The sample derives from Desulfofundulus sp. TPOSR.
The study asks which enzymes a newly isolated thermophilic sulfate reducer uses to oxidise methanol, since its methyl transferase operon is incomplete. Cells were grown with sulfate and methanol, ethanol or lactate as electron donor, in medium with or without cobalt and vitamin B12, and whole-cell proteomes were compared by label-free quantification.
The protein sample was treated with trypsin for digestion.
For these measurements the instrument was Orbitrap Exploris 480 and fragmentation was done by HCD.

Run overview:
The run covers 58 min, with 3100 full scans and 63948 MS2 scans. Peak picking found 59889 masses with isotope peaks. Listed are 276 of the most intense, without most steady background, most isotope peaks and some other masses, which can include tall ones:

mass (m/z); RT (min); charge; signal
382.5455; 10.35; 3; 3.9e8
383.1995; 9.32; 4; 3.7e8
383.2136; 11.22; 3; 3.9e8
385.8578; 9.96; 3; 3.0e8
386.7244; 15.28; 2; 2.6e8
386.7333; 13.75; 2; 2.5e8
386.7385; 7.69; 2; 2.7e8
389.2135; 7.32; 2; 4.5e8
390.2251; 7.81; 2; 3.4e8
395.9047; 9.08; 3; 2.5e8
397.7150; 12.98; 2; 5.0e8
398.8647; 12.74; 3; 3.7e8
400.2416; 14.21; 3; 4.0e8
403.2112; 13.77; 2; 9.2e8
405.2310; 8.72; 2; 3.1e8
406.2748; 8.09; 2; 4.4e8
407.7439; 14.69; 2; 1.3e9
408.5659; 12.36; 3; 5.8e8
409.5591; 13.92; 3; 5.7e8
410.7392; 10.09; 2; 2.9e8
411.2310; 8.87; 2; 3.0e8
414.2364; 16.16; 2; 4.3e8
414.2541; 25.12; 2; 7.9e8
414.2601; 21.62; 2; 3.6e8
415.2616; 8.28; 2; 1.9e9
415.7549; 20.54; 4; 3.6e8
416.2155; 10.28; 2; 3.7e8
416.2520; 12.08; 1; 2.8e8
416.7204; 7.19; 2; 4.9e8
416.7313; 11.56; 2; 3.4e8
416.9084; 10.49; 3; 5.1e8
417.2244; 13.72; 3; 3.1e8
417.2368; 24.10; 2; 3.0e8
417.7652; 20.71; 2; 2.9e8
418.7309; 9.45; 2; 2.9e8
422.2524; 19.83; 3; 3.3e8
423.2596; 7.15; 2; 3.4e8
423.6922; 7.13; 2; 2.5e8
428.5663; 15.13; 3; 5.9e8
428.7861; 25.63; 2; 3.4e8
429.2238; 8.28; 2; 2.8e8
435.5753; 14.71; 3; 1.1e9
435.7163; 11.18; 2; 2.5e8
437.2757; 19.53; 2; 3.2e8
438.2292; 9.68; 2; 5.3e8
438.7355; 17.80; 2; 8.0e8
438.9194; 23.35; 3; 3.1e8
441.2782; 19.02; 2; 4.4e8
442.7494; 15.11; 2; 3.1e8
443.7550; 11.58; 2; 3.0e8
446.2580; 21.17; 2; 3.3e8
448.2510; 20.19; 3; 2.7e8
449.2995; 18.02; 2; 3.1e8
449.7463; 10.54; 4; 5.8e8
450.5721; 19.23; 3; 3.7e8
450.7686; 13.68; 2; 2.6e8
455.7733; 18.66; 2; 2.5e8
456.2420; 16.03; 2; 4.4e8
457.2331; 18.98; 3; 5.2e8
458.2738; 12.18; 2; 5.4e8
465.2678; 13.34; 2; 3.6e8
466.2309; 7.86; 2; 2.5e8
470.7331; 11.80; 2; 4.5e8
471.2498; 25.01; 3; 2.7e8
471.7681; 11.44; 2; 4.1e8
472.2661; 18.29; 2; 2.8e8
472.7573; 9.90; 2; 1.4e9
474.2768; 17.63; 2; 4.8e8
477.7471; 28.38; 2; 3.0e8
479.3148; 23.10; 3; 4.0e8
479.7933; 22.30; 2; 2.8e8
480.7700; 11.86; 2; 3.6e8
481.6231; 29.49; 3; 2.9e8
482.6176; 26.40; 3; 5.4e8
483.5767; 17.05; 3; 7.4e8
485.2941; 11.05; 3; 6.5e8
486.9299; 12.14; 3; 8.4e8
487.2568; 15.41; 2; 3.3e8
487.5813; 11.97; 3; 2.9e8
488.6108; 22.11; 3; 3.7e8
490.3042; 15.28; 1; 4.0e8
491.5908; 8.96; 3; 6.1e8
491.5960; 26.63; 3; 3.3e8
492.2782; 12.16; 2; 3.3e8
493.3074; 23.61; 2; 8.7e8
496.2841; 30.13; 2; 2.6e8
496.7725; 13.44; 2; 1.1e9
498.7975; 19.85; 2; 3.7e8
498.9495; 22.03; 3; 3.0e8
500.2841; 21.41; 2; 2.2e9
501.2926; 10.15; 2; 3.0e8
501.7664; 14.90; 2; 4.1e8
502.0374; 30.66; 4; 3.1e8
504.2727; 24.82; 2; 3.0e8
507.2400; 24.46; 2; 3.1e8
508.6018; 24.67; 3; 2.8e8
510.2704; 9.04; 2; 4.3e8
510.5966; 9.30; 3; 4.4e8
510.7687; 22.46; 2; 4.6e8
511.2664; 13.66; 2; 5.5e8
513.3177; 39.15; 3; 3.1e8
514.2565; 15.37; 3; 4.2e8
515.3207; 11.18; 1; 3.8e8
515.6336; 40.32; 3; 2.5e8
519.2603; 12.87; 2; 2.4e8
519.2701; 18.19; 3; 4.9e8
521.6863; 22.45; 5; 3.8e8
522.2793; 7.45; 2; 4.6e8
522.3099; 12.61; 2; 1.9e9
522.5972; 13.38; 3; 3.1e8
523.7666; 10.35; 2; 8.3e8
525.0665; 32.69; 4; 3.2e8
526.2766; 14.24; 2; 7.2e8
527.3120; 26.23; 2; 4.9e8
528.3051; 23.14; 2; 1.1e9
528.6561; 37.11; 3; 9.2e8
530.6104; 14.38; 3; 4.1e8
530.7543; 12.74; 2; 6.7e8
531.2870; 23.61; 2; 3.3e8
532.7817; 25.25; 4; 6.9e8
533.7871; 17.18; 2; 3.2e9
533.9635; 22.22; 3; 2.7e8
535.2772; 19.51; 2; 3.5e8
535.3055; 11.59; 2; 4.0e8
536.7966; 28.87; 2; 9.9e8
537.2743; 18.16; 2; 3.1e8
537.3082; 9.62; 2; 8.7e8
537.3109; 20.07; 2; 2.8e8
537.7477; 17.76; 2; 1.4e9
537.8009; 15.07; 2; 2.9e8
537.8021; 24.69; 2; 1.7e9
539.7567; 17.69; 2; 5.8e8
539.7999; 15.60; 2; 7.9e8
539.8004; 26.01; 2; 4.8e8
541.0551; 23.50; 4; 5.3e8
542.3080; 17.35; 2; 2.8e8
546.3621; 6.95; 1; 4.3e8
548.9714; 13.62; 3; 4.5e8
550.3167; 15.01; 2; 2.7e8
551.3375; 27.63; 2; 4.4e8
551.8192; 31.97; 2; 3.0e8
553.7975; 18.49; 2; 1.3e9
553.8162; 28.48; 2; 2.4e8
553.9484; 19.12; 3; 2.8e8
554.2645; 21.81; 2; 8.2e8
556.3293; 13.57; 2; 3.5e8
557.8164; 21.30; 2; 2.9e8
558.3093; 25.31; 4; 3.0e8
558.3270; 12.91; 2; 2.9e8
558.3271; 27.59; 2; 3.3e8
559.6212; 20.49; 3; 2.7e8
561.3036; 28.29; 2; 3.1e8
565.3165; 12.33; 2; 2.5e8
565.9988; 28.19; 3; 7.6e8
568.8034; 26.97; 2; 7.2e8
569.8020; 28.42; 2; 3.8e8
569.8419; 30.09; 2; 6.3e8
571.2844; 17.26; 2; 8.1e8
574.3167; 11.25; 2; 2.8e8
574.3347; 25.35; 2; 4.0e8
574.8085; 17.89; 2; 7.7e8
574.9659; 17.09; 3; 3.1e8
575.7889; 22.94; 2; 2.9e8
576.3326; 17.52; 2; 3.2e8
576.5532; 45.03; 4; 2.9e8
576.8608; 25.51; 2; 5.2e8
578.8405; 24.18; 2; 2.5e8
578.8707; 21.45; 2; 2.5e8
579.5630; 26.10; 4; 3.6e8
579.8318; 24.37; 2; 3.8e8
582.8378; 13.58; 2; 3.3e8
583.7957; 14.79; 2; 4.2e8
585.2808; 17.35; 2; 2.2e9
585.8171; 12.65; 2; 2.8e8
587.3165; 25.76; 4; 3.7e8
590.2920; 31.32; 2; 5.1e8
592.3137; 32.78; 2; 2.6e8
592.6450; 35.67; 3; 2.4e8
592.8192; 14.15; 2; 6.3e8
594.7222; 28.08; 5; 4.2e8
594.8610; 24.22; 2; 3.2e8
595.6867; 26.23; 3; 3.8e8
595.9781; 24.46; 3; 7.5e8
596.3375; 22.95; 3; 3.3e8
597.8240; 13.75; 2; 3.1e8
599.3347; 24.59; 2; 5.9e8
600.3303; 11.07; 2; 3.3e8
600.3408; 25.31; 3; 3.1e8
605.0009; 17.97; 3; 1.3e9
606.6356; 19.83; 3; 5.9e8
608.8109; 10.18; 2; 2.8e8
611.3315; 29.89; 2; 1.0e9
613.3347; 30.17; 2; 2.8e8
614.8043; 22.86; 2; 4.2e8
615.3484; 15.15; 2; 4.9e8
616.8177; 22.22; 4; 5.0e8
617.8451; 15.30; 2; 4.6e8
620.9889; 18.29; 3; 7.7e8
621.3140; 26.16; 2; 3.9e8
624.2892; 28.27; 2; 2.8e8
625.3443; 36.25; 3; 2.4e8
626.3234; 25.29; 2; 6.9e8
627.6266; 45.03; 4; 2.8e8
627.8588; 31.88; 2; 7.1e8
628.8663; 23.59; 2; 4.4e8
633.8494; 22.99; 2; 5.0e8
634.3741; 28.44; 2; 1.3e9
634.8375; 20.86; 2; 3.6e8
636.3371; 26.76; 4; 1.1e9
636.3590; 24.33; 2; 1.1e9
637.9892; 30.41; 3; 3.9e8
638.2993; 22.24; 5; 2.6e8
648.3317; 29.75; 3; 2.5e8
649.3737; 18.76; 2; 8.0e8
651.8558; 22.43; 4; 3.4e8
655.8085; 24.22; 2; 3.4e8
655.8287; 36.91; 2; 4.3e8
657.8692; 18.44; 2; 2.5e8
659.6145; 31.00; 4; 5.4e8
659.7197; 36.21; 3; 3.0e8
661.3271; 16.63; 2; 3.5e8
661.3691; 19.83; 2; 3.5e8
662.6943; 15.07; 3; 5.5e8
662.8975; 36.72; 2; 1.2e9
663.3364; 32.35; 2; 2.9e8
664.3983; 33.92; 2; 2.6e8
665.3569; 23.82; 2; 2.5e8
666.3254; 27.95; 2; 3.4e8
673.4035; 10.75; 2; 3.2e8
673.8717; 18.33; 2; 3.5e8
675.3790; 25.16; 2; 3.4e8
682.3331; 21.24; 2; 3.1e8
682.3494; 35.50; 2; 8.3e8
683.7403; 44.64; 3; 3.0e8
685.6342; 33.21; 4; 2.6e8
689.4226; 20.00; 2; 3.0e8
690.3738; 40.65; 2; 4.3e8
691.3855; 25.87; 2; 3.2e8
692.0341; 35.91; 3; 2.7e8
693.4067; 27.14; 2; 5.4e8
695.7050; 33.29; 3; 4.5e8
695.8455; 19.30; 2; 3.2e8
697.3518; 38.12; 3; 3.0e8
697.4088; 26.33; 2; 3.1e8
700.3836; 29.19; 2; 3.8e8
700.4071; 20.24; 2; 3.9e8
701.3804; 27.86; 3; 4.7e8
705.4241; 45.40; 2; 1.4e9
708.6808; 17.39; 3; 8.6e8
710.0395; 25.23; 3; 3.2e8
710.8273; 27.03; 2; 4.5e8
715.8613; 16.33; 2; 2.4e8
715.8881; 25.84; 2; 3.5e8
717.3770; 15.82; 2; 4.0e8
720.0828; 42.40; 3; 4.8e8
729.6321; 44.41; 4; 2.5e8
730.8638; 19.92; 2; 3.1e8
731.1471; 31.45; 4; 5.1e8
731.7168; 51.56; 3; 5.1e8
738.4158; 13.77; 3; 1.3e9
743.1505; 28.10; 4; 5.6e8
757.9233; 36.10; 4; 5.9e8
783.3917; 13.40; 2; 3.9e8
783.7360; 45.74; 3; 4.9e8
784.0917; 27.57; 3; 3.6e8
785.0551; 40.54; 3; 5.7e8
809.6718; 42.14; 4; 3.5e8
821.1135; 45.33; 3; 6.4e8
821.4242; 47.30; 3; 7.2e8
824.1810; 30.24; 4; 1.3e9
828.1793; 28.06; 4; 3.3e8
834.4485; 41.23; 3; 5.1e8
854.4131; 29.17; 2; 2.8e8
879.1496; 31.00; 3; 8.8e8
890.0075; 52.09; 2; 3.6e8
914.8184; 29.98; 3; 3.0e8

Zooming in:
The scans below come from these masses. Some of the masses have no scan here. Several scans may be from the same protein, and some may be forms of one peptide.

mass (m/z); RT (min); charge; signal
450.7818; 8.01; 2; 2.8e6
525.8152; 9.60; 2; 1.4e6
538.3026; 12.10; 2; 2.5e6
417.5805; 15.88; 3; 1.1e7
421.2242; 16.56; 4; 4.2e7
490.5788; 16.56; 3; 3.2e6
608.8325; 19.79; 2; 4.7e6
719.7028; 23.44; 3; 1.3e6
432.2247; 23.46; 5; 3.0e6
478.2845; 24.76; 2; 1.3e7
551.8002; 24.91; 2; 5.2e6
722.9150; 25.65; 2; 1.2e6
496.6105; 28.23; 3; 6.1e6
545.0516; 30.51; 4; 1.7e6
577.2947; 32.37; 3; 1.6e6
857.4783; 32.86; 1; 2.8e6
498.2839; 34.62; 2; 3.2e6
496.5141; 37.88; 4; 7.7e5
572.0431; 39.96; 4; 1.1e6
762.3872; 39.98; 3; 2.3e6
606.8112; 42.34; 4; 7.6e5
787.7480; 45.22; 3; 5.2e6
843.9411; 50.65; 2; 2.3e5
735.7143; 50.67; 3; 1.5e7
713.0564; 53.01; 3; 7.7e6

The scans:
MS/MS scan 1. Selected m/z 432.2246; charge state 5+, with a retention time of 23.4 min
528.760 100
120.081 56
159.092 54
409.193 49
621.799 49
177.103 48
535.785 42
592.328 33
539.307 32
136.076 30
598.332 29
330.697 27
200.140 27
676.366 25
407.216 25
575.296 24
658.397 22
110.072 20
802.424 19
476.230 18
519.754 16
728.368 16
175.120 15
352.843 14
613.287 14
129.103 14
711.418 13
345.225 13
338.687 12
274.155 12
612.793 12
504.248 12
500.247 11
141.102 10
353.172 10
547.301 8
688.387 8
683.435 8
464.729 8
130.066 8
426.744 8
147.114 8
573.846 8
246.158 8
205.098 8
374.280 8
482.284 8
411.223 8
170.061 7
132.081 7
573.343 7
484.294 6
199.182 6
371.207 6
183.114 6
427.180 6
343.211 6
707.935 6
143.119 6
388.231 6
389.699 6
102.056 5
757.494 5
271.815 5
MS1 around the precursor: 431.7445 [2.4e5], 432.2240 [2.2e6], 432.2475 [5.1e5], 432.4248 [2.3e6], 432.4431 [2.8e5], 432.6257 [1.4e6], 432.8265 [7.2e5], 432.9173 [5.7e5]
Ions assigned: 175.12 (y1 +R); 246.16 (y2 +A); 345.23 (y3 +V); 482.28 (y4 +H); 539.31 (y5 +G); 676.37 (y6 +H); 338.69 (y6^2); 407.22 (y7^2 +H); 271.82 (y7^3); 464.73 (y8^2 +D); 500.25 (y9^2 +A); 528.76 (y10^2 +G); 352.84 (y10^3); 621.80 (y11^2 +W); 205.10 (b2 +GF); 476.23 (b4 +DR); 575.30 (b5 +V); 688.39 (b6 +I); 802.42 (b7 +N); 519.75 (y10-H2O^2); 612.79 (y11-H2O^2); 613.29 (y11-NH3^2); 177.10 (a2); 547.30 (a5); 371.21 (internal-DRV); 484.29 (internal-DRVI); 110.07 (imm H); 120.08 (imm F); 159.09 (imm W)
Best hit: GFDRVINIWGADHHGHVAR, 0.99
Protein: Arginine--tRNA ligase (argS, A0A1M6KBN1, Desulfofundulus thermosubterraneus)

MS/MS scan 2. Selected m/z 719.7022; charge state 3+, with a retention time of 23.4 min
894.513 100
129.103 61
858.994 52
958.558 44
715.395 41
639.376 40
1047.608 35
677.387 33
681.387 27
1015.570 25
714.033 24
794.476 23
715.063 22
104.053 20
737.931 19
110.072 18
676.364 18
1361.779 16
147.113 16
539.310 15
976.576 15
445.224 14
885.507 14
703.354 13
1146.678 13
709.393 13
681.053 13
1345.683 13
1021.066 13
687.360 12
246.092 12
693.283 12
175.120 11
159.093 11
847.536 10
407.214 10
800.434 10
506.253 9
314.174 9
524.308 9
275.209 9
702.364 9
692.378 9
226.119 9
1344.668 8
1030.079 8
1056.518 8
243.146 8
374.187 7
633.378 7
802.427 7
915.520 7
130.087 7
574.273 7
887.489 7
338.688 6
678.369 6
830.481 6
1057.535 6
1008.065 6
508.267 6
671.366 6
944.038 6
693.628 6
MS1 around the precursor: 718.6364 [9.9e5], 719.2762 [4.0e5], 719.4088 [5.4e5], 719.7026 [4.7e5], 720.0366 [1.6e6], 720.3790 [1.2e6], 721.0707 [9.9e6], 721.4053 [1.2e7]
The same neutral mass as scan 1, at another charge and at about the same time. The peaks in common include scan 1's b7, y1, y5, y6, y6^2 and y7^2.
Ions assigned: 175.12 (y1 +R); 539.31 (y5); 676.36 (y6 +H); 338.69 (y6^2); 407.21 (y7^2 +H); 1056.52 (y10 +GAD); 802.43 (b7); 915.52 (b8 +I); 1344.67 (b12); 671.37 (b6-NH3); 714.03 (p-NH3^3); 110.07 (imm H); 159.09 (imm W); 1345.68 (b12 isotope)
Best hit: GFDRVINIWGADHHGHVAR, 0.90
Protein: Arginine--tRNA ligase (argS, A0A1M6KBN1, Desulfofundulus thermosubterraneus)

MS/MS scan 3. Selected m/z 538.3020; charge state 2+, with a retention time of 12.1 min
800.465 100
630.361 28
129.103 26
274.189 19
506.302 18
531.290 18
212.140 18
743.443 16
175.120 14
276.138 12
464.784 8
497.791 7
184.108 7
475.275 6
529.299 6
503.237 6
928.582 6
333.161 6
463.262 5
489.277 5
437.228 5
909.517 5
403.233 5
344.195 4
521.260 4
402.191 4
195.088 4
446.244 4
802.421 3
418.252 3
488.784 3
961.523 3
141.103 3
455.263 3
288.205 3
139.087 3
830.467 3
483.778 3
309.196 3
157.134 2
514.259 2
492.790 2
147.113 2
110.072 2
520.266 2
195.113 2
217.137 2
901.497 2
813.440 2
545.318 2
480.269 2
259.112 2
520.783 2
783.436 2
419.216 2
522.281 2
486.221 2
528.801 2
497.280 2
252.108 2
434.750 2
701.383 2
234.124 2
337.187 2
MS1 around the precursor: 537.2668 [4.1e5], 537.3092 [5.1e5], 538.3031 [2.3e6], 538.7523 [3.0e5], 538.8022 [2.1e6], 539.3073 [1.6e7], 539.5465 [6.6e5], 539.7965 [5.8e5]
Ions assigned: 175.12 (y1 +R); 274.19 (y2 +V); 403.23 (y3 +E); 531.29 (y4 +Q); 630.36 (y5 +V); 743.44 (y6 +I); 800.47 (y7 +G); 464.78 (y8^2 +K); 276.14 (b2 +M[Oxidation]K); 333.16 (b3 +G); 446.24 (b4 +I); 545.32 (b5 +V); 337.19 (b6^2 +Q); 802.42 (b7 +E); 901.50 (b8 +V); 514.26 (y4-NH3); 783.44 (y7-NH3); 212.14 (b2-CH4SO); 259.11 (b2-NH3); 418.25 (a4); 506.30 (p-CH4SO^2); 529.30 (p-H2O^2)
Best hit: M[Oxidation]KGIVQEVR, 0.50; M[Oxidation]KGLVQEVR, 0.50
I/L variants: identical fragment masses.
Protein: Arginine--tRNA ligase (argS, A0A1M6KBN1, Desulfofundulus thermosubterraneus)

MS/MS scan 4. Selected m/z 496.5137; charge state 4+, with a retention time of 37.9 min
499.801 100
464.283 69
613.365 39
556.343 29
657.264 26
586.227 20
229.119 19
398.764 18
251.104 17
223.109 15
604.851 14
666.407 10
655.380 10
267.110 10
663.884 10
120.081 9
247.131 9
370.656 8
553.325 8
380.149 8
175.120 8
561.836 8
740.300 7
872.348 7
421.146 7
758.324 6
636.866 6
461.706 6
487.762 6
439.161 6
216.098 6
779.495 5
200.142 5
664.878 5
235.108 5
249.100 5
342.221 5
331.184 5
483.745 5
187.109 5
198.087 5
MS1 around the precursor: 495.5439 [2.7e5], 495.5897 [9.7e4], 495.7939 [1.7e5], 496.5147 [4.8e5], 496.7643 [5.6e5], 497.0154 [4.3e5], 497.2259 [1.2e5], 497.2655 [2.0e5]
Ions assigned: 175.12 (y1 +R); 342.22 (y6^2); 398.76 (y7^2 +L); 464.28 (y8^2 +M); 499.80 (y9^2 +A); 556.34 (y10^2 +L); 613.37 (y11^2 +N); 663.88 (y12^2 +T); 267.11 (b2 +EH); 439.16 (b4 +GD); 586.23 (b5 +F); 657.26 (b6 +A); 872.35 (b8 +TN); 553.33 (y5-NH3); 666.41 (y6-NH3); 779.50 (y7-NH3); 604.85 (y11-NH3^2); 655.38 (y12-NH3^2); 249.10 (b2-H2O); 421.15 (b4-H2O); 740.30 (b7-H2O); 370.66 (b7-H2O^2); 198.09 (internal-TN-H2O); 216.10 (internal-TN); 120.08 (imm F)
Best hit: EHGDFATNLAMLLARPAR, 0.99
Protein: Arginine--tRNA ligase (argS, A0A1M6KBN1, Desulfofundulus thermosubterraneus)

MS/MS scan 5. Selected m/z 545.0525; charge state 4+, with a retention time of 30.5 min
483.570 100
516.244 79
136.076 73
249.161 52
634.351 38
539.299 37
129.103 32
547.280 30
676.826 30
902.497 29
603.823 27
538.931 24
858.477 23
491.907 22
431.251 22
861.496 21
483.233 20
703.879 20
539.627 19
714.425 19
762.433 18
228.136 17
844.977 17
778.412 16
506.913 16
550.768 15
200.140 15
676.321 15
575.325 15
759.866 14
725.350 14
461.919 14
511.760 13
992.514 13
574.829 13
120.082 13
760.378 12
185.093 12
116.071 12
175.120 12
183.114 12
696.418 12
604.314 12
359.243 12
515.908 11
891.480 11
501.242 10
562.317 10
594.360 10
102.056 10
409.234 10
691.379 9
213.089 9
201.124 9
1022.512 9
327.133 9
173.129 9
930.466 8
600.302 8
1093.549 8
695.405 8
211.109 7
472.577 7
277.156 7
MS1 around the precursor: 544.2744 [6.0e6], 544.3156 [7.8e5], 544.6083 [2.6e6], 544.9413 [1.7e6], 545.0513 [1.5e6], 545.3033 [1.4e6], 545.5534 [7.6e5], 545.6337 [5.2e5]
Ions assigned: 175.12 (y1 +R); 409.23 (y3 +PH); 574.83 (y11^2); 575.33 (b5); 930.47 (b8 +PEE); 102.06 (imm E); 120.08 (imm F)
Best hit: KLADFPEEVALGAKDLAPHR, 0.90
Protein: Arginine--tRNA ligase (argS, A0A1M6KBN1, Desulfofundulus thermosubterraneus)

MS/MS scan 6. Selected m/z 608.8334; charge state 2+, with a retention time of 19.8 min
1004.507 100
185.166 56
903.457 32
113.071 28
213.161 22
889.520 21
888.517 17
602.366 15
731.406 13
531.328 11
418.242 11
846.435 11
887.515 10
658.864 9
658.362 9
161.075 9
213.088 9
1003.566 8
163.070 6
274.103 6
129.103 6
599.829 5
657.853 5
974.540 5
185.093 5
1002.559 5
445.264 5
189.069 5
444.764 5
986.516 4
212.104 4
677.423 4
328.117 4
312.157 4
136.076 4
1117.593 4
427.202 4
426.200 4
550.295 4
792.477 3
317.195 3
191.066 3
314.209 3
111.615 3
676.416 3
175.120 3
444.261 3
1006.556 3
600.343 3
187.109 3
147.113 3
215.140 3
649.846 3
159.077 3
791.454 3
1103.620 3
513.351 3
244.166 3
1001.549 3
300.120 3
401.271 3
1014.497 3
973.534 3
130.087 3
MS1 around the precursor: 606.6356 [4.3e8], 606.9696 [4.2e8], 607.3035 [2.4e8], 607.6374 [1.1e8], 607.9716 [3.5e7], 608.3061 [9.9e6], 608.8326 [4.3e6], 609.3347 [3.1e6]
Ions assigned: 175.12 (y1 +R); 317.20 (y3 +AA); 418.24 (y4 +T); 531.33 (y5 +L); 602.37 (y6 +A); 731.41 (y7 +E); 846.44 (y8 +D); 903.46 (y9 +G); 1004.51 (y10 +T); 1117.59 (y11 +I); 213.16 (b2 +VI); 314.21 (b3 +T); 550.30 (y11-H2O^2); 185.17 (a2); 599.83 (p-H2O^2); 159.08 (internal-TG); 215.14 (internal-IT); 274.10 (internal-TGD)
Best hit: VITGDEALTAAR, 0.99
Protein: Arginine--tRNA ligase (argS, A0A1M6KBN1, Desulfofundulus thermosubterraneus)

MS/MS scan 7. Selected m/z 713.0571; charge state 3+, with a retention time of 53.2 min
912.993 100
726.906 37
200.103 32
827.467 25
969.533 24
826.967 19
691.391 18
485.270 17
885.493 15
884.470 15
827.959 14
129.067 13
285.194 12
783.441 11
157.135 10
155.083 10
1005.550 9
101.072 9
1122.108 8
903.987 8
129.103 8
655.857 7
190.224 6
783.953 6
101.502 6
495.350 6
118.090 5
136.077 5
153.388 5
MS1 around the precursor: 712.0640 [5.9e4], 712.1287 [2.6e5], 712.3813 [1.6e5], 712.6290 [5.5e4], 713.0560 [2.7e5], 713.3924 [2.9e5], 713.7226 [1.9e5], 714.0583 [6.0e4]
Ions assigned: 969.53 (y8); 485.27 (y8^2); 655.86 (y11^2 +ILD); 691.39 (y12^2 +A); 726.91 (y13^2 +A); 783.44 (y14^2 +I); 826.97 (y15^2 +S); 884.47 (y16^2 +D); 912.99 (y17^2 +G); 129.07 (b2 +GA); 200.10 (b3 +A); 903.99 (y17-H2O^2); 101.07 (a2); 136.08 (imm Y); 827.47 (y15^2 isotope)
Best hit: GAALGDSIAAILDFAGYRVTR, 0.99
Protein: Arginine--tRNA ligase (argS, A0A1M6KBN1, Desulfofundulus thermosubterraneus)

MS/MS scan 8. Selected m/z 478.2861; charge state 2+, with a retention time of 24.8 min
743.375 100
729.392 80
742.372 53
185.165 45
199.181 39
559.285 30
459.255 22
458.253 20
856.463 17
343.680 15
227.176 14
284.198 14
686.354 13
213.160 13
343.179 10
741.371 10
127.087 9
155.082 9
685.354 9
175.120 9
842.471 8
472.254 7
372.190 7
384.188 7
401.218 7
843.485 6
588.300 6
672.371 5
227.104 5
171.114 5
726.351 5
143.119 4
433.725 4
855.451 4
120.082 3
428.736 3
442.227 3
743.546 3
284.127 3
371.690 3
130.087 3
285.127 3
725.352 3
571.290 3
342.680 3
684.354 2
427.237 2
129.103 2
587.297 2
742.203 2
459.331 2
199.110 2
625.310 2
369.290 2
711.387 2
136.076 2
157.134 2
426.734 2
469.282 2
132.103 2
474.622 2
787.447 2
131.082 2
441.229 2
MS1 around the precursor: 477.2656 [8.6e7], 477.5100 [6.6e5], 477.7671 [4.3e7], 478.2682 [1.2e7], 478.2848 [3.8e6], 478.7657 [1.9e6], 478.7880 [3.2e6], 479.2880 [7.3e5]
Ions assigned: 175.12 (y1 +R); 401.22 (y3 +PE); 472.25 (y4 +A); 559.29 (y5 +S); 672.37 (y6 +L); 729.39 (y7 +G); 842.47 (y8 +L); 227.18 (b2 +LL); 284.20 (b3 +G); 384.19 (y3-NH3); 711.39 (y7-H2O); 199.18 (a2); 469.28 (p-H2O^2)
Best hit: LLGLSAPER, 0.99
Protein: Arginine--tRNA ligase (argS, A0A1M6KBN1, Desulfofundulus thermosubterraneus)
Looks chimeric with: VLGPEPWR (2+, m/z 477.27): 213.16 (b2); 458.25 (y3); 587.30 (y4); 684.35 (y5); 741.37 (y6)

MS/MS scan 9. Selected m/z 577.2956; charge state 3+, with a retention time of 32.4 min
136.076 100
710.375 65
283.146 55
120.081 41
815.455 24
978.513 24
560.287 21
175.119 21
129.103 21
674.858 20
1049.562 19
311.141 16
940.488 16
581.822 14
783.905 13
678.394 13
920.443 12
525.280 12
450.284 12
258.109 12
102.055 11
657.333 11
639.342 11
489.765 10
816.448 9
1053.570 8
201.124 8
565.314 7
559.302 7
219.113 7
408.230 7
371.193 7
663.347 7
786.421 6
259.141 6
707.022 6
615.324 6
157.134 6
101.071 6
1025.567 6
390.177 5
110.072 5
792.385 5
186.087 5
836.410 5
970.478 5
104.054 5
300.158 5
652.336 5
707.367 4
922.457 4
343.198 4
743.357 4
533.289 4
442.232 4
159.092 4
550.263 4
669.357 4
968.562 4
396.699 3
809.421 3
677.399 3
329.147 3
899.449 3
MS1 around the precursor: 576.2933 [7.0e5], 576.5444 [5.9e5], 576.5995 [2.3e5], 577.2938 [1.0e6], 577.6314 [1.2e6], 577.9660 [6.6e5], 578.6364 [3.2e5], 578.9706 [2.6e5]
Ions assigned: 175.12 (y1 +R); 450.28 (y3 +KF); 565.31 (y4 +D); 678.39 (y5 +L); 815.46 (y6 +H); 408.23 (y6^2); 978.51 (y7 +Y); 489.77 (y7^2); 1049.56 (y8 +A); 525.28 (y8^2); 581.82 (y9^2 +I); 639.34 (y10^2 +D); 674.86 (y11^2 +A); 710.38 (y12^2 +A); 783.91 (y13^2 +F); 311.14 (b2 +YF); 283.15 (a2); 219.11 (internal-FA); 258.11 (internal-AAD); 300.16 (internal-ADI); 371.19 (internal-AADI); 110.07 (imm H); 120.08 (imm F); 136.08 (imm Y)
Best hit: YFAADIAYHLDKFR, 0.99
Protein: Arginine--tRNA ligase (argS, A0A1M6KBN1, Desulfofundulus thermosubterraneus)

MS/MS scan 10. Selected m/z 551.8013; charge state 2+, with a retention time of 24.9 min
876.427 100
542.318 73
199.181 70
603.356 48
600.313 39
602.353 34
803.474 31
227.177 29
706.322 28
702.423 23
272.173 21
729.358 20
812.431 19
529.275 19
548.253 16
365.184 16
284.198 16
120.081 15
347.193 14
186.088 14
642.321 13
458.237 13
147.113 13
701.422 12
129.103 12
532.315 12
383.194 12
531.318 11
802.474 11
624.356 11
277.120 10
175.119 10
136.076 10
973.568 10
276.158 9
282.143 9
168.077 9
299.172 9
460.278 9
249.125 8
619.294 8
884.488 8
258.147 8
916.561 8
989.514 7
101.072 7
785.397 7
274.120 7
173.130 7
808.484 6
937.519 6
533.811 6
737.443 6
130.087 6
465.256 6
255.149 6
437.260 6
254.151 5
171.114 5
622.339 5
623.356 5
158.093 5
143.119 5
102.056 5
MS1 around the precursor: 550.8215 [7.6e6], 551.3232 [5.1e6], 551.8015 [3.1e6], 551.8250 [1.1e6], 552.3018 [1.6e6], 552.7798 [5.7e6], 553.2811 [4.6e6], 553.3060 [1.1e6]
Relative to scan 8, this peptide measures about 147.03 Da heavier. The peaks in common include that scan's b2 and b3. Shifted by that mass: that scan's y3 to 548.25 (y4 here), y4 to 619.29 (y5 here), y5 to 706.32 (y6 here), y7 to 876.43 (y8 here), y8 to 989.51 (y9 here).
Ions assigned: 548.25 (y4); 619.29 (y5 +A); 706.32 (y6 +S); 876.43 (y8 +GL); 989.51 (y9 +L); 227.18 (b2 +LL); 284.20 (b3 +G); 642.32 (y6-CH4SO); 812.43 (y8-CH4SO); 460.28 (b9-H2O^2); 199.18 (a2); 258.15 (internal-GLS); 102.06 (imm E)
Best hit: LLGLSAPERM[Oxidation], 0.99
Protein: Arginine--tRNA ligase (argS, A0A1M6KBN1, Desulfofundulus thermosubterraneus)
Looks chimeric with: QGLTVAALAEK (2+, m/z 550.82): 147.11 (y1); 186.09 (b2); 276.16 (y2); 299.17 (b3); 347.19 (y3); 531.32 (y5); 602.35 (y6); 701.42 (y7); 802.47 (y8)

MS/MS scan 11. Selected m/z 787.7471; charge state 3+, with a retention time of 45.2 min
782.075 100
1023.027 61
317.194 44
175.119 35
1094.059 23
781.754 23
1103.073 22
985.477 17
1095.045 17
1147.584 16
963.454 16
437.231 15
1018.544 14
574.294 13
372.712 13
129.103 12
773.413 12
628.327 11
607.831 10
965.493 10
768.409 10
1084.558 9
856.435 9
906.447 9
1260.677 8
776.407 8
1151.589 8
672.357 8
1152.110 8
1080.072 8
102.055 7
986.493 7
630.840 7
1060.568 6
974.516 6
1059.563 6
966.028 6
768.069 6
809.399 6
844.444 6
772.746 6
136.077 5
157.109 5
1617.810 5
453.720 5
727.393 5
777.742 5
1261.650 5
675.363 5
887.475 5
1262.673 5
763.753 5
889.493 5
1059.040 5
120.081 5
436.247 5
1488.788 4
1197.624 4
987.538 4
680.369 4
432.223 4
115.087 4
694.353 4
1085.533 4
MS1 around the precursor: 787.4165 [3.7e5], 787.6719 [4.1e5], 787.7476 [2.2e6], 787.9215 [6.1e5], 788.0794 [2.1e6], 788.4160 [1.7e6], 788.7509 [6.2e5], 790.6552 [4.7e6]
Ions assigned: 175.12 (y1 +R); 317.19 (y3 +AA); 432.22 (y4 +D); 372.71 (y7^2 +VGR); 437.23 (y8^2 +E); 607.83 (y11^2 +LVE); 672.36 (y12^2 +E); 1059.56 (y19^2); 1103.07 (y20^2 +S); 675.36 (b6); 776.41 (b7 +T); 889.49 (b8 +L); 1018.54 (b9 +E); 1147.58 (b10 +E); 574.29 (b10^2); 1260.68 (b11 +L); 630.84 (b11^2); 680.37 (b12^2 +V); 1488.79 (b13 +E); 1617.81 (b14 +E); 809.40 (b14^2); 887.48 (b16^2 +VG); 965.49 (b17^2 +R); 1023.03 (b18^2 +D); 1094.06 (b20^2 +AA); 157.11 (y1-H2O); 628.33 (y6-NH3); 727.39 (y7-NH3); 856.44 (y8-NH3); 985.48 (y9-NH3); 1084.56 (y10-NH3); 1197.62 (y11-NH3); 436.25 (b8-H2O^2); 1085.53 (b20-NH3^2); 781.75 (p-H2O^3); 782.08 (p-NH3^3); 102.06 (imm E); 120.08 (imm F)
Best hit: RSGQFVTLEELVEEVGRDAAR, 0.99
Protein: Arginine--tRNA ligase (argS, A0A1M6KBN1, Desulfofundulus thermosubterraneus)

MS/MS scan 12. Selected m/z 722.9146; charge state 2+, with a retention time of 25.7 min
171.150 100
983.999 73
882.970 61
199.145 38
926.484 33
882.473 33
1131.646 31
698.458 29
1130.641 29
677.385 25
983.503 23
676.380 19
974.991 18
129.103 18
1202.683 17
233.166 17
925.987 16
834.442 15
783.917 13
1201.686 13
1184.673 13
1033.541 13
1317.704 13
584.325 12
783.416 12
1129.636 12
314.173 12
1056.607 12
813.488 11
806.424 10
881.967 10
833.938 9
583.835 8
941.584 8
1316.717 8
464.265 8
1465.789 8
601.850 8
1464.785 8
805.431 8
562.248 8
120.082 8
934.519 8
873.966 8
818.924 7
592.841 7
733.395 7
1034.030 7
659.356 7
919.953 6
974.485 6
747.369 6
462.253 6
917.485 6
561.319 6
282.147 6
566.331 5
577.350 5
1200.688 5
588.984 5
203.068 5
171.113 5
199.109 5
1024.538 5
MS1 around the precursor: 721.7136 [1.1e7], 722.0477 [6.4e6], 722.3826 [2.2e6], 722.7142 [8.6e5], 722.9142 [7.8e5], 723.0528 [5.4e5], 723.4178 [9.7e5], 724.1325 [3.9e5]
Ions assigned: 698.46 (y6); 813.49 (y7 +D); 941.58 (y8 +K); 1056.61 (y9 +D); 1184.67 (y10 +Q); 592.84 (y10^2); 747.37 (b6); 584.33 (y10-NH3^2); 583.84 (b10-NH3^2); 233.17 (a2); 120.08 (imm F)
Best hit: FIQDKDPLILSR, 0.90
Protein: tRNA uridine 5-carboxymethylaminomethyl modification enzyme MnmG (mnmG, A0A1M6D2K8, Desulfofundulus thermosubterraneus)

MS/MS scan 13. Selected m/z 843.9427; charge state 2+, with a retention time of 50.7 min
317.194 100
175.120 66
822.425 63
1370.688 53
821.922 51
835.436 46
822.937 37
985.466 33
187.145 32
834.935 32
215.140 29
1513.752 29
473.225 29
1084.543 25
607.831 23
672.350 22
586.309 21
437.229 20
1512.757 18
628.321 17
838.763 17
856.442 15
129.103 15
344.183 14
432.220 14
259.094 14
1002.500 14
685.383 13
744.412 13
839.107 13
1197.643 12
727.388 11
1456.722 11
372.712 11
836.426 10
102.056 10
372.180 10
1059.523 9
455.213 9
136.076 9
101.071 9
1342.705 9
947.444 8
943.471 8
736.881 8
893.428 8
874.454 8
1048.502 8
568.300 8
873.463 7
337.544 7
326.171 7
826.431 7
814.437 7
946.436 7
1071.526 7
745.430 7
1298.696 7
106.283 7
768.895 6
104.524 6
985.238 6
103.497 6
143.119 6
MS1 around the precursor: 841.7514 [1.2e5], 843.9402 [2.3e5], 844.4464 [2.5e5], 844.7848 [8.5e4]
Against scan 11, the neutral mass is about 674.35 Da lighter. Shared peaks include scan 11's y1, y3, y4, y7^2, y8^2, y11^2 and y12^2. Shifted by that mass: that scan's b8 to 215.14 (b2 here), b10 to 473.23 (b4 here), b14 to 943.47 (b8 here).
Ions assigned: 175.12 (y1 +R); 317.19 (y3 +AA); 432.22 (y4 +D); 744.41 (y7 +VGR); 372.71 (y7^2); 873.46 (y8 +E); 437.23 (y8^2); 1002.50 (y9 +E); 607.83 (y11^2 +LV); 672.35 (y12^2 +E); 736.88 (y13^2 +E); 215.14 (b2 +TL); 344.18 (b3 +E); 473.23 (b4 +E); 586.31 (b5 +L); 685.38 (b6 +V); 943.47 (b8 +EE); 1370.69 (b12); 1512.76 (b14 +AA); 727.39 (y7-NH3); 856.44 (y8-NH3); 985.47 (y9-NH3); 1084.54 (y10-NH3); 1197.64 (y11-NH3); 326.17 (b3-H2O); 455.21 (b4-H2O); 568.30 (b5-H2O); 187.15 (a2); 834.94 (p-H2O^2); 835.44 (p-NH3^2); 259.09 (internal-EE); 372.18 (internal-LEE); 102.06 (imm E); 1513.75 (b14 isotope)
Best hit: TLEELVEEVGRDAAR, 0.99
Protein: Arginine--tRNA ligase (argS, A0A1M6KBN1, Desulfofundulus thermosubterraneus)

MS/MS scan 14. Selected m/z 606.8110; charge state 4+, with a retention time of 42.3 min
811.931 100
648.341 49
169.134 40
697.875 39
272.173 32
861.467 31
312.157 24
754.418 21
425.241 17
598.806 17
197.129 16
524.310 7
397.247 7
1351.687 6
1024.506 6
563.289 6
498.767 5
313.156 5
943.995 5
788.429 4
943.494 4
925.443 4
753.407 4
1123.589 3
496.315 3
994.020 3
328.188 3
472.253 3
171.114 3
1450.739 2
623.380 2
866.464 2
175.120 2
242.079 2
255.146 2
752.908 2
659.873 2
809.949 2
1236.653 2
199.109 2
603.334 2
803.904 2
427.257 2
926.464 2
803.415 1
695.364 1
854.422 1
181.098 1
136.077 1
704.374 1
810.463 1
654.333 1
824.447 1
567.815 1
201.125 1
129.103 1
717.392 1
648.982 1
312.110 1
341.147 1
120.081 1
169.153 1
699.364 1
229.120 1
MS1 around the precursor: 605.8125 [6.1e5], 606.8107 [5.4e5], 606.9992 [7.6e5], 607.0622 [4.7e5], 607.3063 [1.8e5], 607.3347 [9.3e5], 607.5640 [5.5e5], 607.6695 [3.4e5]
Ions assigned: 175.12 (y1 +R); 567.82 (y8^2); 603.33 (y9^2 +A); 659.87 (y10^2 +I); 717.39 (y11^2 +D); 752.91 (y12^2 +A); 788.43 (y13^2 +A); 943.49 (y15^2 +YF); 994.02 (y16^2 +T); 695.36 (y17^3 +P); 242.08 (b3 +SN[Ammonia-loss]G); 341.15 (b4 +V); 120.08 (imm F); 136.08 (imm Y); 944.00 (y15^2 isotope)
Best hit: SN[Ammonia-loss]GVPTYFAADIAYHLDKFRR, 0.40
Protein: Arginine--tRNA ligase (argS, A0A1M6KBN1, Desulfofundulus thermosubterraneus), if the peptide is right

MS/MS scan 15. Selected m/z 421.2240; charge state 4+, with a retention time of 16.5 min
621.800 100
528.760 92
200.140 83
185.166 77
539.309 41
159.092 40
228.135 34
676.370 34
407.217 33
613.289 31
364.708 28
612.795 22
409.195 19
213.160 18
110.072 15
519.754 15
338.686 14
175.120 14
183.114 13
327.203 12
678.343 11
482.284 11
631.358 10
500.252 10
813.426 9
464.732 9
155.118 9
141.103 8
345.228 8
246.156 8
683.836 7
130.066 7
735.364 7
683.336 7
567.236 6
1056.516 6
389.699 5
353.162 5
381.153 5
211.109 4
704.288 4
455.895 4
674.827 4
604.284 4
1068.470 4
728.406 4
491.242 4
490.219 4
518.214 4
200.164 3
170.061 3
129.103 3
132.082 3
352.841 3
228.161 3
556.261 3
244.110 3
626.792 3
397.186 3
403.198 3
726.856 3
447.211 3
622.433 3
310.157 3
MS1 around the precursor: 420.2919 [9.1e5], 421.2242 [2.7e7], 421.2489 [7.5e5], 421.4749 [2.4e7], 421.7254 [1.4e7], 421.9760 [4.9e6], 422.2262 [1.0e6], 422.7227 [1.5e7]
Compared with scan 2, the neutral mass is about 475.22 Da lighter. Shared peaks include scan 2's y1, y5, y6, y6^2, y7^2 and y10. Shifted by that mass: that scan's b7 to 327.20 (b3 here).
Ions assigned: 175.12 (y1 +R); 246.16 (y2 +A); 345.23 (y3 +V); 482.28 (y4 +H); 539.31 (y5 +G); 676.37 (y6 +H); 338.69 (y6^2); 813.43 (y7 +H); 407.22 (y7^2); 464.73 (y8^2 +D); 310.16 (y8^3); 500.25 (y9^2 +A); 1056.52 (y10 +G); 528.76 (y10^2); 352.84 (y10^3); 621.80 (y11^2 +W); 678.34 (y12^2 +I); 735.36 (y13^2 +N); 213.16 (b2 +VI); 327.20 (b3 +N); 491.24 (y9-H2O^2); 519.75 (y10-H2O^2); 612.80 (y11-H2O^2); 613.29 (y11-NH3^2); 726.86 (y13-NH3^2); 185.17 (a2); 200.14 (internal-IN-CO); 228.14 (internal-IN); 244.11 (internal-WG); 381.15 (internal-GADH); 110.07 (imm H); 159.09 (imm W)
Best hit: VINIWGADHHGHVAR, 0.99
Protein: Arginine--tRNA ligase (argS, A0A1M6KBN1, Desulfofundulus thermosubterraneus)

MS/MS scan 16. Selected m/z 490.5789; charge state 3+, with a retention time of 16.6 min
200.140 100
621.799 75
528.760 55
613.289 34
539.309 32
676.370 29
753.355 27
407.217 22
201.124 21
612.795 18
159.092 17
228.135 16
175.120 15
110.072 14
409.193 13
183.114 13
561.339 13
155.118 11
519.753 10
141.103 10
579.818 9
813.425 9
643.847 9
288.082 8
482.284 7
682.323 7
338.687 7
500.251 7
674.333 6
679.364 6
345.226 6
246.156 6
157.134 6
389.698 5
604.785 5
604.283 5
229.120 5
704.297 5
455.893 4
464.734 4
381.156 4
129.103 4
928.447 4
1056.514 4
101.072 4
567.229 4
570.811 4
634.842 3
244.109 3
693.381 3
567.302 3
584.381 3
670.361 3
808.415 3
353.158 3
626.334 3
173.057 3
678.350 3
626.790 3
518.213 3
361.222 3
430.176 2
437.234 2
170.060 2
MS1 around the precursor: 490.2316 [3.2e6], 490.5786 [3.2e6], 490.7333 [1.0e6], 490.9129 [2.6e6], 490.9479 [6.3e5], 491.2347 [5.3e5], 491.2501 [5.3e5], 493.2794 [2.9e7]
Compared with scan 15, this peptide measures about 212.15 Da lighter. The two peak together, so the shorter may have broken off the longer in the ion source. Recurring here: that scan's y7, y7^2, y8^2, y9^2, y10, y10^2, y11^2 and y12^2.
Ions assigned: 175.12 (y1 +R); 246.16 (y2 +A); 345.23 (y3 +V); 482.28 (y4 +H); 539.31 (y5 +G); 676.37 (y6 +H); 338.69 (y6^2); 813.43 (y7 +H); 407.22 (y7^2); 928.45 (y8 +D); 464.73 (y8^2); 500.25 (y9^2 +A); 1056.51 (y10 +G); 528.76 (y10^2); 621.80 (y11^2 +W); 678.35 (y12^2 +I); 228.14 (b2 +NI); 612.80 (b11^2); 519.75 (y10-H2O^2); 613.29 (y11-NH3^2); 604.28 (b11-NH3^2); 200.14 (a2); 244.11 (internal-WG); 381.16 (internal-GADH); 430.18 (internal-WGAD); 110.07 (imm H); 159.09 (imm W); 604.79 (b11-NH3^2 isotope)
Best hit: NIWGADHHGHVAR, 0.99
Protein: Arginine--tRNA ligase (argS, A0A1M6KBN1, Desulfofundulus thermosubterraneus)

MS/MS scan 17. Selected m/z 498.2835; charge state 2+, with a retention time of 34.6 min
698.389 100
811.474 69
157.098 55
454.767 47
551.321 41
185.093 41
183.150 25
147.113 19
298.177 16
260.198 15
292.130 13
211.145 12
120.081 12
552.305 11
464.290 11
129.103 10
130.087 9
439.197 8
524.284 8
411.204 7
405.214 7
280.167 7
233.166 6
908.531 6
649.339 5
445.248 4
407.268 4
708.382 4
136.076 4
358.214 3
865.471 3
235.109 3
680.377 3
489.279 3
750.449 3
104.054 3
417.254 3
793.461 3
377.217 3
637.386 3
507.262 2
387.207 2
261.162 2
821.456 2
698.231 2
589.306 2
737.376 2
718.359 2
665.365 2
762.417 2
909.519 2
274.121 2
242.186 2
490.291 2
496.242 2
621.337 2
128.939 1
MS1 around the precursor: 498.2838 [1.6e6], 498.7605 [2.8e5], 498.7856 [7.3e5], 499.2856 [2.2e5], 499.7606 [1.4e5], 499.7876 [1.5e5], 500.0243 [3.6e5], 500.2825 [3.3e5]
Ions assigned: 147.11 (y1 +K); 260.20 (y2 +I); 407.27 (y3 +F); 464.29 (y4 +G); 551.32 (y5 +S); 698.39 (y6 +F); 811.47 (y7 +L); 908.53 (y8 +P); 454.77 (y8^2); 185.09 (b2 +SP); 298.18 (b3 +L); 445.25 (b4 +F); 589.31 (b6 +SG); 129.10 (y1-H2O); 130.09 (y1-NH3); 242.19 (y2-H2O); 680.38 (y6-H2O); 793.46 (y7-H2O); 280.17 (b3-H2O); 718.36 (b7-H2O); 157.10 (a2); 417.25 (a4); 489.28 (p-H2O^2); 183.15 (internal-PL-CO); 211.15 (internal-PL); 233.17 (internal-LF-CO); 235.11 (internal-FS); 261.16 (internal-LF); 274.12 (internal-FSG-H2O); 292.13 (internal-FSG); 358.21 (internal-PLF); 405.21 (internal-LFSG); 439.20 (internal-FSGF); 649.34 (internal-PLFSGF); 120.08 (imm F)
Best hit: SPLFSGFIK, 0.99
Protein: tRNA uridine 5-carboxymethylaminomethyl modification enzyme MnmG (mnmG, A0A1M6D2K8, Desulfofundulus thermosubterraneus)

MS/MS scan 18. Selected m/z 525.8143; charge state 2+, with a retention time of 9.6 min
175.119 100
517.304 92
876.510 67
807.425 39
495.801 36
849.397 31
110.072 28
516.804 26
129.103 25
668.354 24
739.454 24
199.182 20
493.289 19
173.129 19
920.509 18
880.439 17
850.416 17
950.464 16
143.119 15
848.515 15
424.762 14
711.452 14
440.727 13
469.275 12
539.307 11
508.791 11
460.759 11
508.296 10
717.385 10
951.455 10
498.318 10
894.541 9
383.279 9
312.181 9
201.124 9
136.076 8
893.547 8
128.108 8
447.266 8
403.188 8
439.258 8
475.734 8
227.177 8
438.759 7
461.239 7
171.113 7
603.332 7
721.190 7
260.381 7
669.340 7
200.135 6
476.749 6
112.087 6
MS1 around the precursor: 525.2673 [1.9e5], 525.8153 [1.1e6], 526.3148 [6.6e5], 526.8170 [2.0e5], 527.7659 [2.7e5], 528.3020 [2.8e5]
Ions assigned: 175.12 (y1 +R); 312.18 (y2 +H); 539.31 (y4 +NL); 668.35 (y5 +E); 469.28 (y7^2 +IR); 227.18 (b2 +II); 383.28 (b3 +R); 739.45 (b6 +ENL); 876.51 (b7 +H); 438.76 (b7^2); 807.43 (y6-NH3); 920.51 (y7-NH3); 460.76 (y7-NH3^2); 199.18 (a2); 711.45 (a6); 848.52 (a7); 516.80 (p-H2O^2); 517.30 (p-NH3^2); 110.07 (imm H); 112.09 (imm R-NH3); 439.26 (b7^2 isotope)
Best hit: IIRENLHR, 0.95
Protein: tRNA uridine 5-carboxymethylaminomethyl modification enzyme MnmG (mnmG, A0A1M6D2K8, Desulfofundulus thermosubterraneus)

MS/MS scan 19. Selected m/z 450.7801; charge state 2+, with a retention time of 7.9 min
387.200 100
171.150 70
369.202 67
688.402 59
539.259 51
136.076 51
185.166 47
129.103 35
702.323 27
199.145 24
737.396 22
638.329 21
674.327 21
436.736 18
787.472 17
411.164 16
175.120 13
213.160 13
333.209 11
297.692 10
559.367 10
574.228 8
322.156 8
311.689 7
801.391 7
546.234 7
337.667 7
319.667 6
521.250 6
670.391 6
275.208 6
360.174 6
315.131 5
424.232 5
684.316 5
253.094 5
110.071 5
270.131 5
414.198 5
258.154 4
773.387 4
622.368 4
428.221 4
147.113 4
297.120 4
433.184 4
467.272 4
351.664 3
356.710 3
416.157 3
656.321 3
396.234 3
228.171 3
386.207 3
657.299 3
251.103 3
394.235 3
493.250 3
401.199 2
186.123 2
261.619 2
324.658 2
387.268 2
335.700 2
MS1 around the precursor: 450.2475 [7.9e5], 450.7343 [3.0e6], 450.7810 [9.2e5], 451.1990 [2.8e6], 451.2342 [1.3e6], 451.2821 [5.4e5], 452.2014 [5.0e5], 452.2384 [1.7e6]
Ions assigned: 147.11 (y1 +K); 275.21 (y2 +K); 559.37 (y5 +ANV); 688.40 (y6 +E); 787.47 (y7 +V); 394.24 (y7^2); 213.16 (b2 +LV); 129.10 (y1-H2O); 670.39 (y6-H2O); 335.70 (y6-H2O^2); 185.17 (a2)
Best hit: LVEANVKK, 0.75
Protein: Flagellar secretion chaperone FliS (SAMN02745219_02761, A0A1M6K1Q8, Desulfofundulus thermosubterraneus), if the peptide is right

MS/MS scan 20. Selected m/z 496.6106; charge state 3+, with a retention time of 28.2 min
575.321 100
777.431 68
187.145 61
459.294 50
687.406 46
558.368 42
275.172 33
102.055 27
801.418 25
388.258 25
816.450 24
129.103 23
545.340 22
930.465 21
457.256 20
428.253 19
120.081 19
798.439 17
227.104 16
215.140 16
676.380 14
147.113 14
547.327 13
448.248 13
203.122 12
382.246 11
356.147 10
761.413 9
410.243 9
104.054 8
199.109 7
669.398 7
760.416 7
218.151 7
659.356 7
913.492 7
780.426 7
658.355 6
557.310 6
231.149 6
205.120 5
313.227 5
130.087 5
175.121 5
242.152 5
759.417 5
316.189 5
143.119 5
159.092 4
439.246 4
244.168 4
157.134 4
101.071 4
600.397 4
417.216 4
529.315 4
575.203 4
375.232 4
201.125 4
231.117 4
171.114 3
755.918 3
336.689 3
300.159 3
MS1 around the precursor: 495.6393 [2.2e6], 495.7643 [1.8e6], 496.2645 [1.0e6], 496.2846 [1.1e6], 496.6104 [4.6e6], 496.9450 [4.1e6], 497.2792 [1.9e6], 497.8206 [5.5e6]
Ions assigned: 147.11 (y1 +K); 218.15 (y2 +A); 275.17 (y3 +G); 388.26 (y4 +L); 459.29 (y5 +A); 558.37 (y6 +V); 687.41 (y7 +E); 816.45 (y8 +E); 457.26 (y9^2 +P); 313.23 (b3 +KLA); 428.25 (b4 +D); 575.32 (b5 +F); 336.69 (b6^2 +P); 801.42 (b7 +E); 930.47 (b8 +E); 129.10 (y1-H2O); 130.09 (y1-NH3); 201.13 (y2-NH3); 669.40 (y7-H2O); 798.44 (y8-H2O); 448.25 (y9-H2O^2); 410.24 (b4-H2O); 557.31 (b5-H2O); 547.33 (a5); 143.12 (internal-VA-CO); 171.11 (internal-VA); 199.11 (internal-PE-CO); 227.10 (internal-PE); 242.15 (internal-ALG); 300.16 (internal-LAD); 356.15 (internal-PEE); 102.06 (imm E); 120.08 (imm F)
Best hit: KLADFPEEVALGAK, 0.99
Protein: Arginine--tRNA ligase (argS, A0A1M6KBN1, Desulfofundulus thermosubterraneus)
Looks chimeric with: TITMGISLR (2+, m/z 496.29): 175.12 (y1); 215.14 (b2); 316.19 (b3); 545.34 (y5); 676.38 (y6); 777.43 (y7)

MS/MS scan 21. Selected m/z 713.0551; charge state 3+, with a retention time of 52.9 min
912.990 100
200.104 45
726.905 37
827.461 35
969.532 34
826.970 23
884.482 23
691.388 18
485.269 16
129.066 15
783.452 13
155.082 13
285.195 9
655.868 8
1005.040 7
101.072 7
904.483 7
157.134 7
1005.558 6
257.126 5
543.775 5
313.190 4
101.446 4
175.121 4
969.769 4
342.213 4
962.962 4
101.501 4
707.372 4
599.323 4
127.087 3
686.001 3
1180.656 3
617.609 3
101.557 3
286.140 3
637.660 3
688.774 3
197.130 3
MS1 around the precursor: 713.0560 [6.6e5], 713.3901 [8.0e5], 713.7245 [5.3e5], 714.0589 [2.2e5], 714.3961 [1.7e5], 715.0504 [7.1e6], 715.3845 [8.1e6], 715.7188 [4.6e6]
Same precursor as scan 7 and at about the same time. Recurring here: scan 7's y8^2, y11^2, y12^2, y13^2, y14^2, y15^2, y16^2 and y17^2.
Ions assigned: 175.12 (y1 +R); 969.53 (y8); 485.27 (y8^2); 599.32 (y10^2 +LD); 655.87 (y11^2 +I); 691.39 (y12^2 +A); 726.91 (y13^2 +A); 783.45 (y14^2 +I); 826.97 (y15^2 +S); 884.48 (y16^2 +D); 912.99 (y17^2 +G); 1005.04 (y19^2 +AL); 129.07 (b2 +GA); 200.10 (b3 +A); 313.19 (b4 +L); 904.48 (y17-NH3^2); 101.07 (a2); 285.20 (a4); 707.37 (p-NH3^3); 286.14 (internal-LGD)
Best hit: GAALGDSIAAILDFAGYRVTR, 0.99
Protein: Arginine--tRNA ligase (argS, A0A1M6KBN1, Desulfofundulus thermosubterraneus)

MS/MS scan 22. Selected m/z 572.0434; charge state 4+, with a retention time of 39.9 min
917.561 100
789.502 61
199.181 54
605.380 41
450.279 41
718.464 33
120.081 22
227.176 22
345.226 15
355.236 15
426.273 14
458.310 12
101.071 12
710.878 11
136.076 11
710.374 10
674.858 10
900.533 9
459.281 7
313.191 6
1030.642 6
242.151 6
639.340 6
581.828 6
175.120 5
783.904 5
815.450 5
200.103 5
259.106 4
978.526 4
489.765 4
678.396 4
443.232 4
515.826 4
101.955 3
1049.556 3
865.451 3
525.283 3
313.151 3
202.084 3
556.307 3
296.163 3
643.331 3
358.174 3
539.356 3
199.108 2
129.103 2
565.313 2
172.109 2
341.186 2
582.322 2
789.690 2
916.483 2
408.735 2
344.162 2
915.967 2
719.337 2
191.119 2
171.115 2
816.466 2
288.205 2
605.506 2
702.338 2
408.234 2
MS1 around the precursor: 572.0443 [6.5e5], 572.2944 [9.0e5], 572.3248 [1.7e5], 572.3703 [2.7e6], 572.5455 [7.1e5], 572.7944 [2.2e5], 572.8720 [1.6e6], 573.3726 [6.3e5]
Compared with scan 9, this peptide measures about 555.28 Da heavier. Shared peaks include scan 9's y7^2, y8, y8^2, y9^2, y10^2, y11^2, y12^2 and y13^2.
Ions assigned: 175.12 (y1 +R); 450.28 (y3 +KF); 565.31 (y4 +D); 678.40 (y5 +L); 815.45 (y6 +H); 408.23 (y6^2); 978.53 (y7 +Y); 489.77 (y7^2); 1049.56 (y8 +A); 525.28 (y8^2); 581.83 (y9^2 +I); 639.34 (y10^2 +D); 674.86 (y11^2 +A); 710.37 (y12^2 +A); 783.90 (y13^2 +F); 865.45 (y14^2 +Y); 915.97 (y15^2 +T); 643.33 (y16^3 +P); 202.08 (b2 +SN); 259.11 (b3 +G); 358.17 (b4 +V); 719.34 (b7 +PTY); 120.08 (imm F); 136.08 (imm Y); 710.88 (y12^2 isotope)
Best hit: SNGVPTYFAADIAYHLDKFR, 0.99
Protein: Arginine--tRNA ligase (argS, A0A1M6KBN1, Desulfofundulus thermosubterraneus)
Looks chimeric with: IIQAIFLGLR (2+, m/z 572.37): 227.18 (b2); 288.21 (y2); 345.23 (y3); 355.24 (b3); 426.27 (b4); 458.31 (y4); 539.36 (b5); 605.38 (y5); 718.46 (y6); 789.50 (y7); 917.56 (y8); 1030.64 (y9)

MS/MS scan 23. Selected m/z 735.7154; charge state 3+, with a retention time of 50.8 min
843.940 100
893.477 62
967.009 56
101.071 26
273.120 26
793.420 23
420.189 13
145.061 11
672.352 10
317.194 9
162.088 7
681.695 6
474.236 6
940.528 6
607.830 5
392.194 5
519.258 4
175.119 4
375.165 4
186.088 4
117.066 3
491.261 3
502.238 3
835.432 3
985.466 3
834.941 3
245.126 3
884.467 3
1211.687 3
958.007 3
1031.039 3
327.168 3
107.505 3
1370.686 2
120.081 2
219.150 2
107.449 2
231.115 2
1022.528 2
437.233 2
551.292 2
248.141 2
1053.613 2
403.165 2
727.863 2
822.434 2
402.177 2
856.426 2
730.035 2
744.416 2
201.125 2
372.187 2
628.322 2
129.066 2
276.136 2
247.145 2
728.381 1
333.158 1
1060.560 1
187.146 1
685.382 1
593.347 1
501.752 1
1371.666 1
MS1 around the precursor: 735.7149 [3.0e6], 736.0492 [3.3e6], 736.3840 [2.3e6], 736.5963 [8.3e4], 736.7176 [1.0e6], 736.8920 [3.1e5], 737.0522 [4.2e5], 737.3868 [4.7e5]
Compared with scan 11, the neutral mass is about 156.10 Da lighter. Shared peaks include that scan's y1, y3, y8^2, y11^2 and y12^2. Moved by the same mass: that scan's b6 to 519.26 (b5 here).
Ions assigned: 175.12 (y1 +R); 317.19 (y3 +AA); 744.42 (y7); 437.23 (y8^2 +E); 501.75 (y9^2 +E); 551.29 (y10^2 +V); 607.83 (y11^2 +L); 672.35 (y12^2 +E); 793.42 (y14^2 +LE); 843.94 (y15^2 +T); 893.48 (y16^2 +V); 967.01 (y17^2 +F); 1031.04 (y18^2 +Q); 145.06 (b2 +SG); 273.12 (b3 +Q); 420.19 (b4 +F); 519.26 (b5 +V); 628.32 (y6-NH3); 856.43 (y8-NH3); 985.47 (y9-NH3); 727.86 (y13-H2O^2); 834.94 (y15-H2O^2); 835.43 (y15-NH3^2); 884.47 (y16-H2O^2); 958.01 (y17-H2O^2); 1022.53 (y18-NH3^2); 402.18 (b4-H2O); 403.17 (b4-NH3); 117.07 (a2); 245.13 (a3); 392.19 (a4); 491.26 (a5); 730.04 (p-NH3^3); 186.09 (internal-GQ); 201.13 (internal-VT); 219.15 (internal-FV-CO); 247.15 (internal-FV); 248.14 (internal-QF-CO); 276.14 (internal-QF); 333.16 (internal-GQF); 101.07 (imm Q); 120.08 (imm F)
Best hit: SGQFVTLEELVEEVGRDAAR, 0.99
Protein: Arginine--tRNA ligase (argS, A0A1M6KBN1, Desulfofundulus thermosubterraneus)

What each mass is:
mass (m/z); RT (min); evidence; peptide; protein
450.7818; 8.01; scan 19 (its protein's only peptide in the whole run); LVEANVKK (uncertain); Flagellar secretion chaperone FliS (A0A1M6K1Q8), if the peptide is right (rests on one peptide)
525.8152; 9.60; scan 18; IIRENLHR; mnmG
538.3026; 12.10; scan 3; M[Oxidation]KGIVQEVR (I or L uncertain); argS
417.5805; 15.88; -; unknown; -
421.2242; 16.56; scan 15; VINIWGADHHGHVAR; argS
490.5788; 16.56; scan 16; NIWGADHHGHVAR; argS
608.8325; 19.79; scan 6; VITGDEALTAAR; argS
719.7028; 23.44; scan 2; GFDRVINIWGADHHGHVAR; argS
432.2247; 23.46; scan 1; GFDRVINIWGADHHGHVAR; argS
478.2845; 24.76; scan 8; LLGLSAPER; argS
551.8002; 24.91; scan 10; LLGLSAPERM[Oxidation]; argS
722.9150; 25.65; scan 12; FIQDKDPLILSR; mnmG
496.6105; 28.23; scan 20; KLADFPEEVALGAK; argS
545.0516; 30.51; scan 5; KLADFPEEVALGAKDLAPHR; argS
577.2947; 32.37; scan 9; YFAADIAYHLDKFR; argS
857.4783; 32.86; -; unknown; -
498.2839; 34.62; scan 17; SPLFSGFIK; mnmG
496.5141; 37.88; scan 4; EHGDFATNLAMLLARPAR; argS
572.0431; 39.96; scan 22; SNGVPTYFAADIAYHLDKFR; argS
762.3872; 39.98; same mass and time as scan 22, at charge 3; SNGVPTYFAADIAYHLDKFR; argS
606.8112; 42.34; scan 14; SN[Ammonia-loss]GVPTYFAADIAYHLDKFRR (only a guess); argS, if the peptide is right
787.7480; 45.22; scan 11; RSGQFVTLEELVEEVGRDAAR; argS
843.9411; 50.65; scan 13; TLEELVEEVGRDAAR; argS
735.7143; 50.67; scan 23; SGQFVTLEELVEEVGRDAAR; argS
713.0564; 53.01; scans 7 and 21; GAALGDSIAAILDFAGYRVTR; argS

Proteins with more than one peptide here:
- Scans 1, 2, 3, 4, 5, 6, 7, 8, 9, 10, 11, 13, 15, 16, 20, 21, 22 and 23: 16 peptides of Arginine--tRNA ligase (argS, A0A1M6KBN1, Desulfofundulus thermosubterraneus). These scans cover residues 1-9, 46-63, 149-169, 314-333, 335-353, 390-410, 481-500, 521-532 and 549-558 of its 558 residues. Scan 14 may belong here too.
- Scans 12, 17 and 18: 3 peptides of tRNA uridine 5-carboxymethylaminomethyl modification enzyme MnmG (mnmG, A0A1M6D2K8, Desulfofundulus thermosubterraneus). These scans cover residues 254-270 and 394-405 of its 636 residues.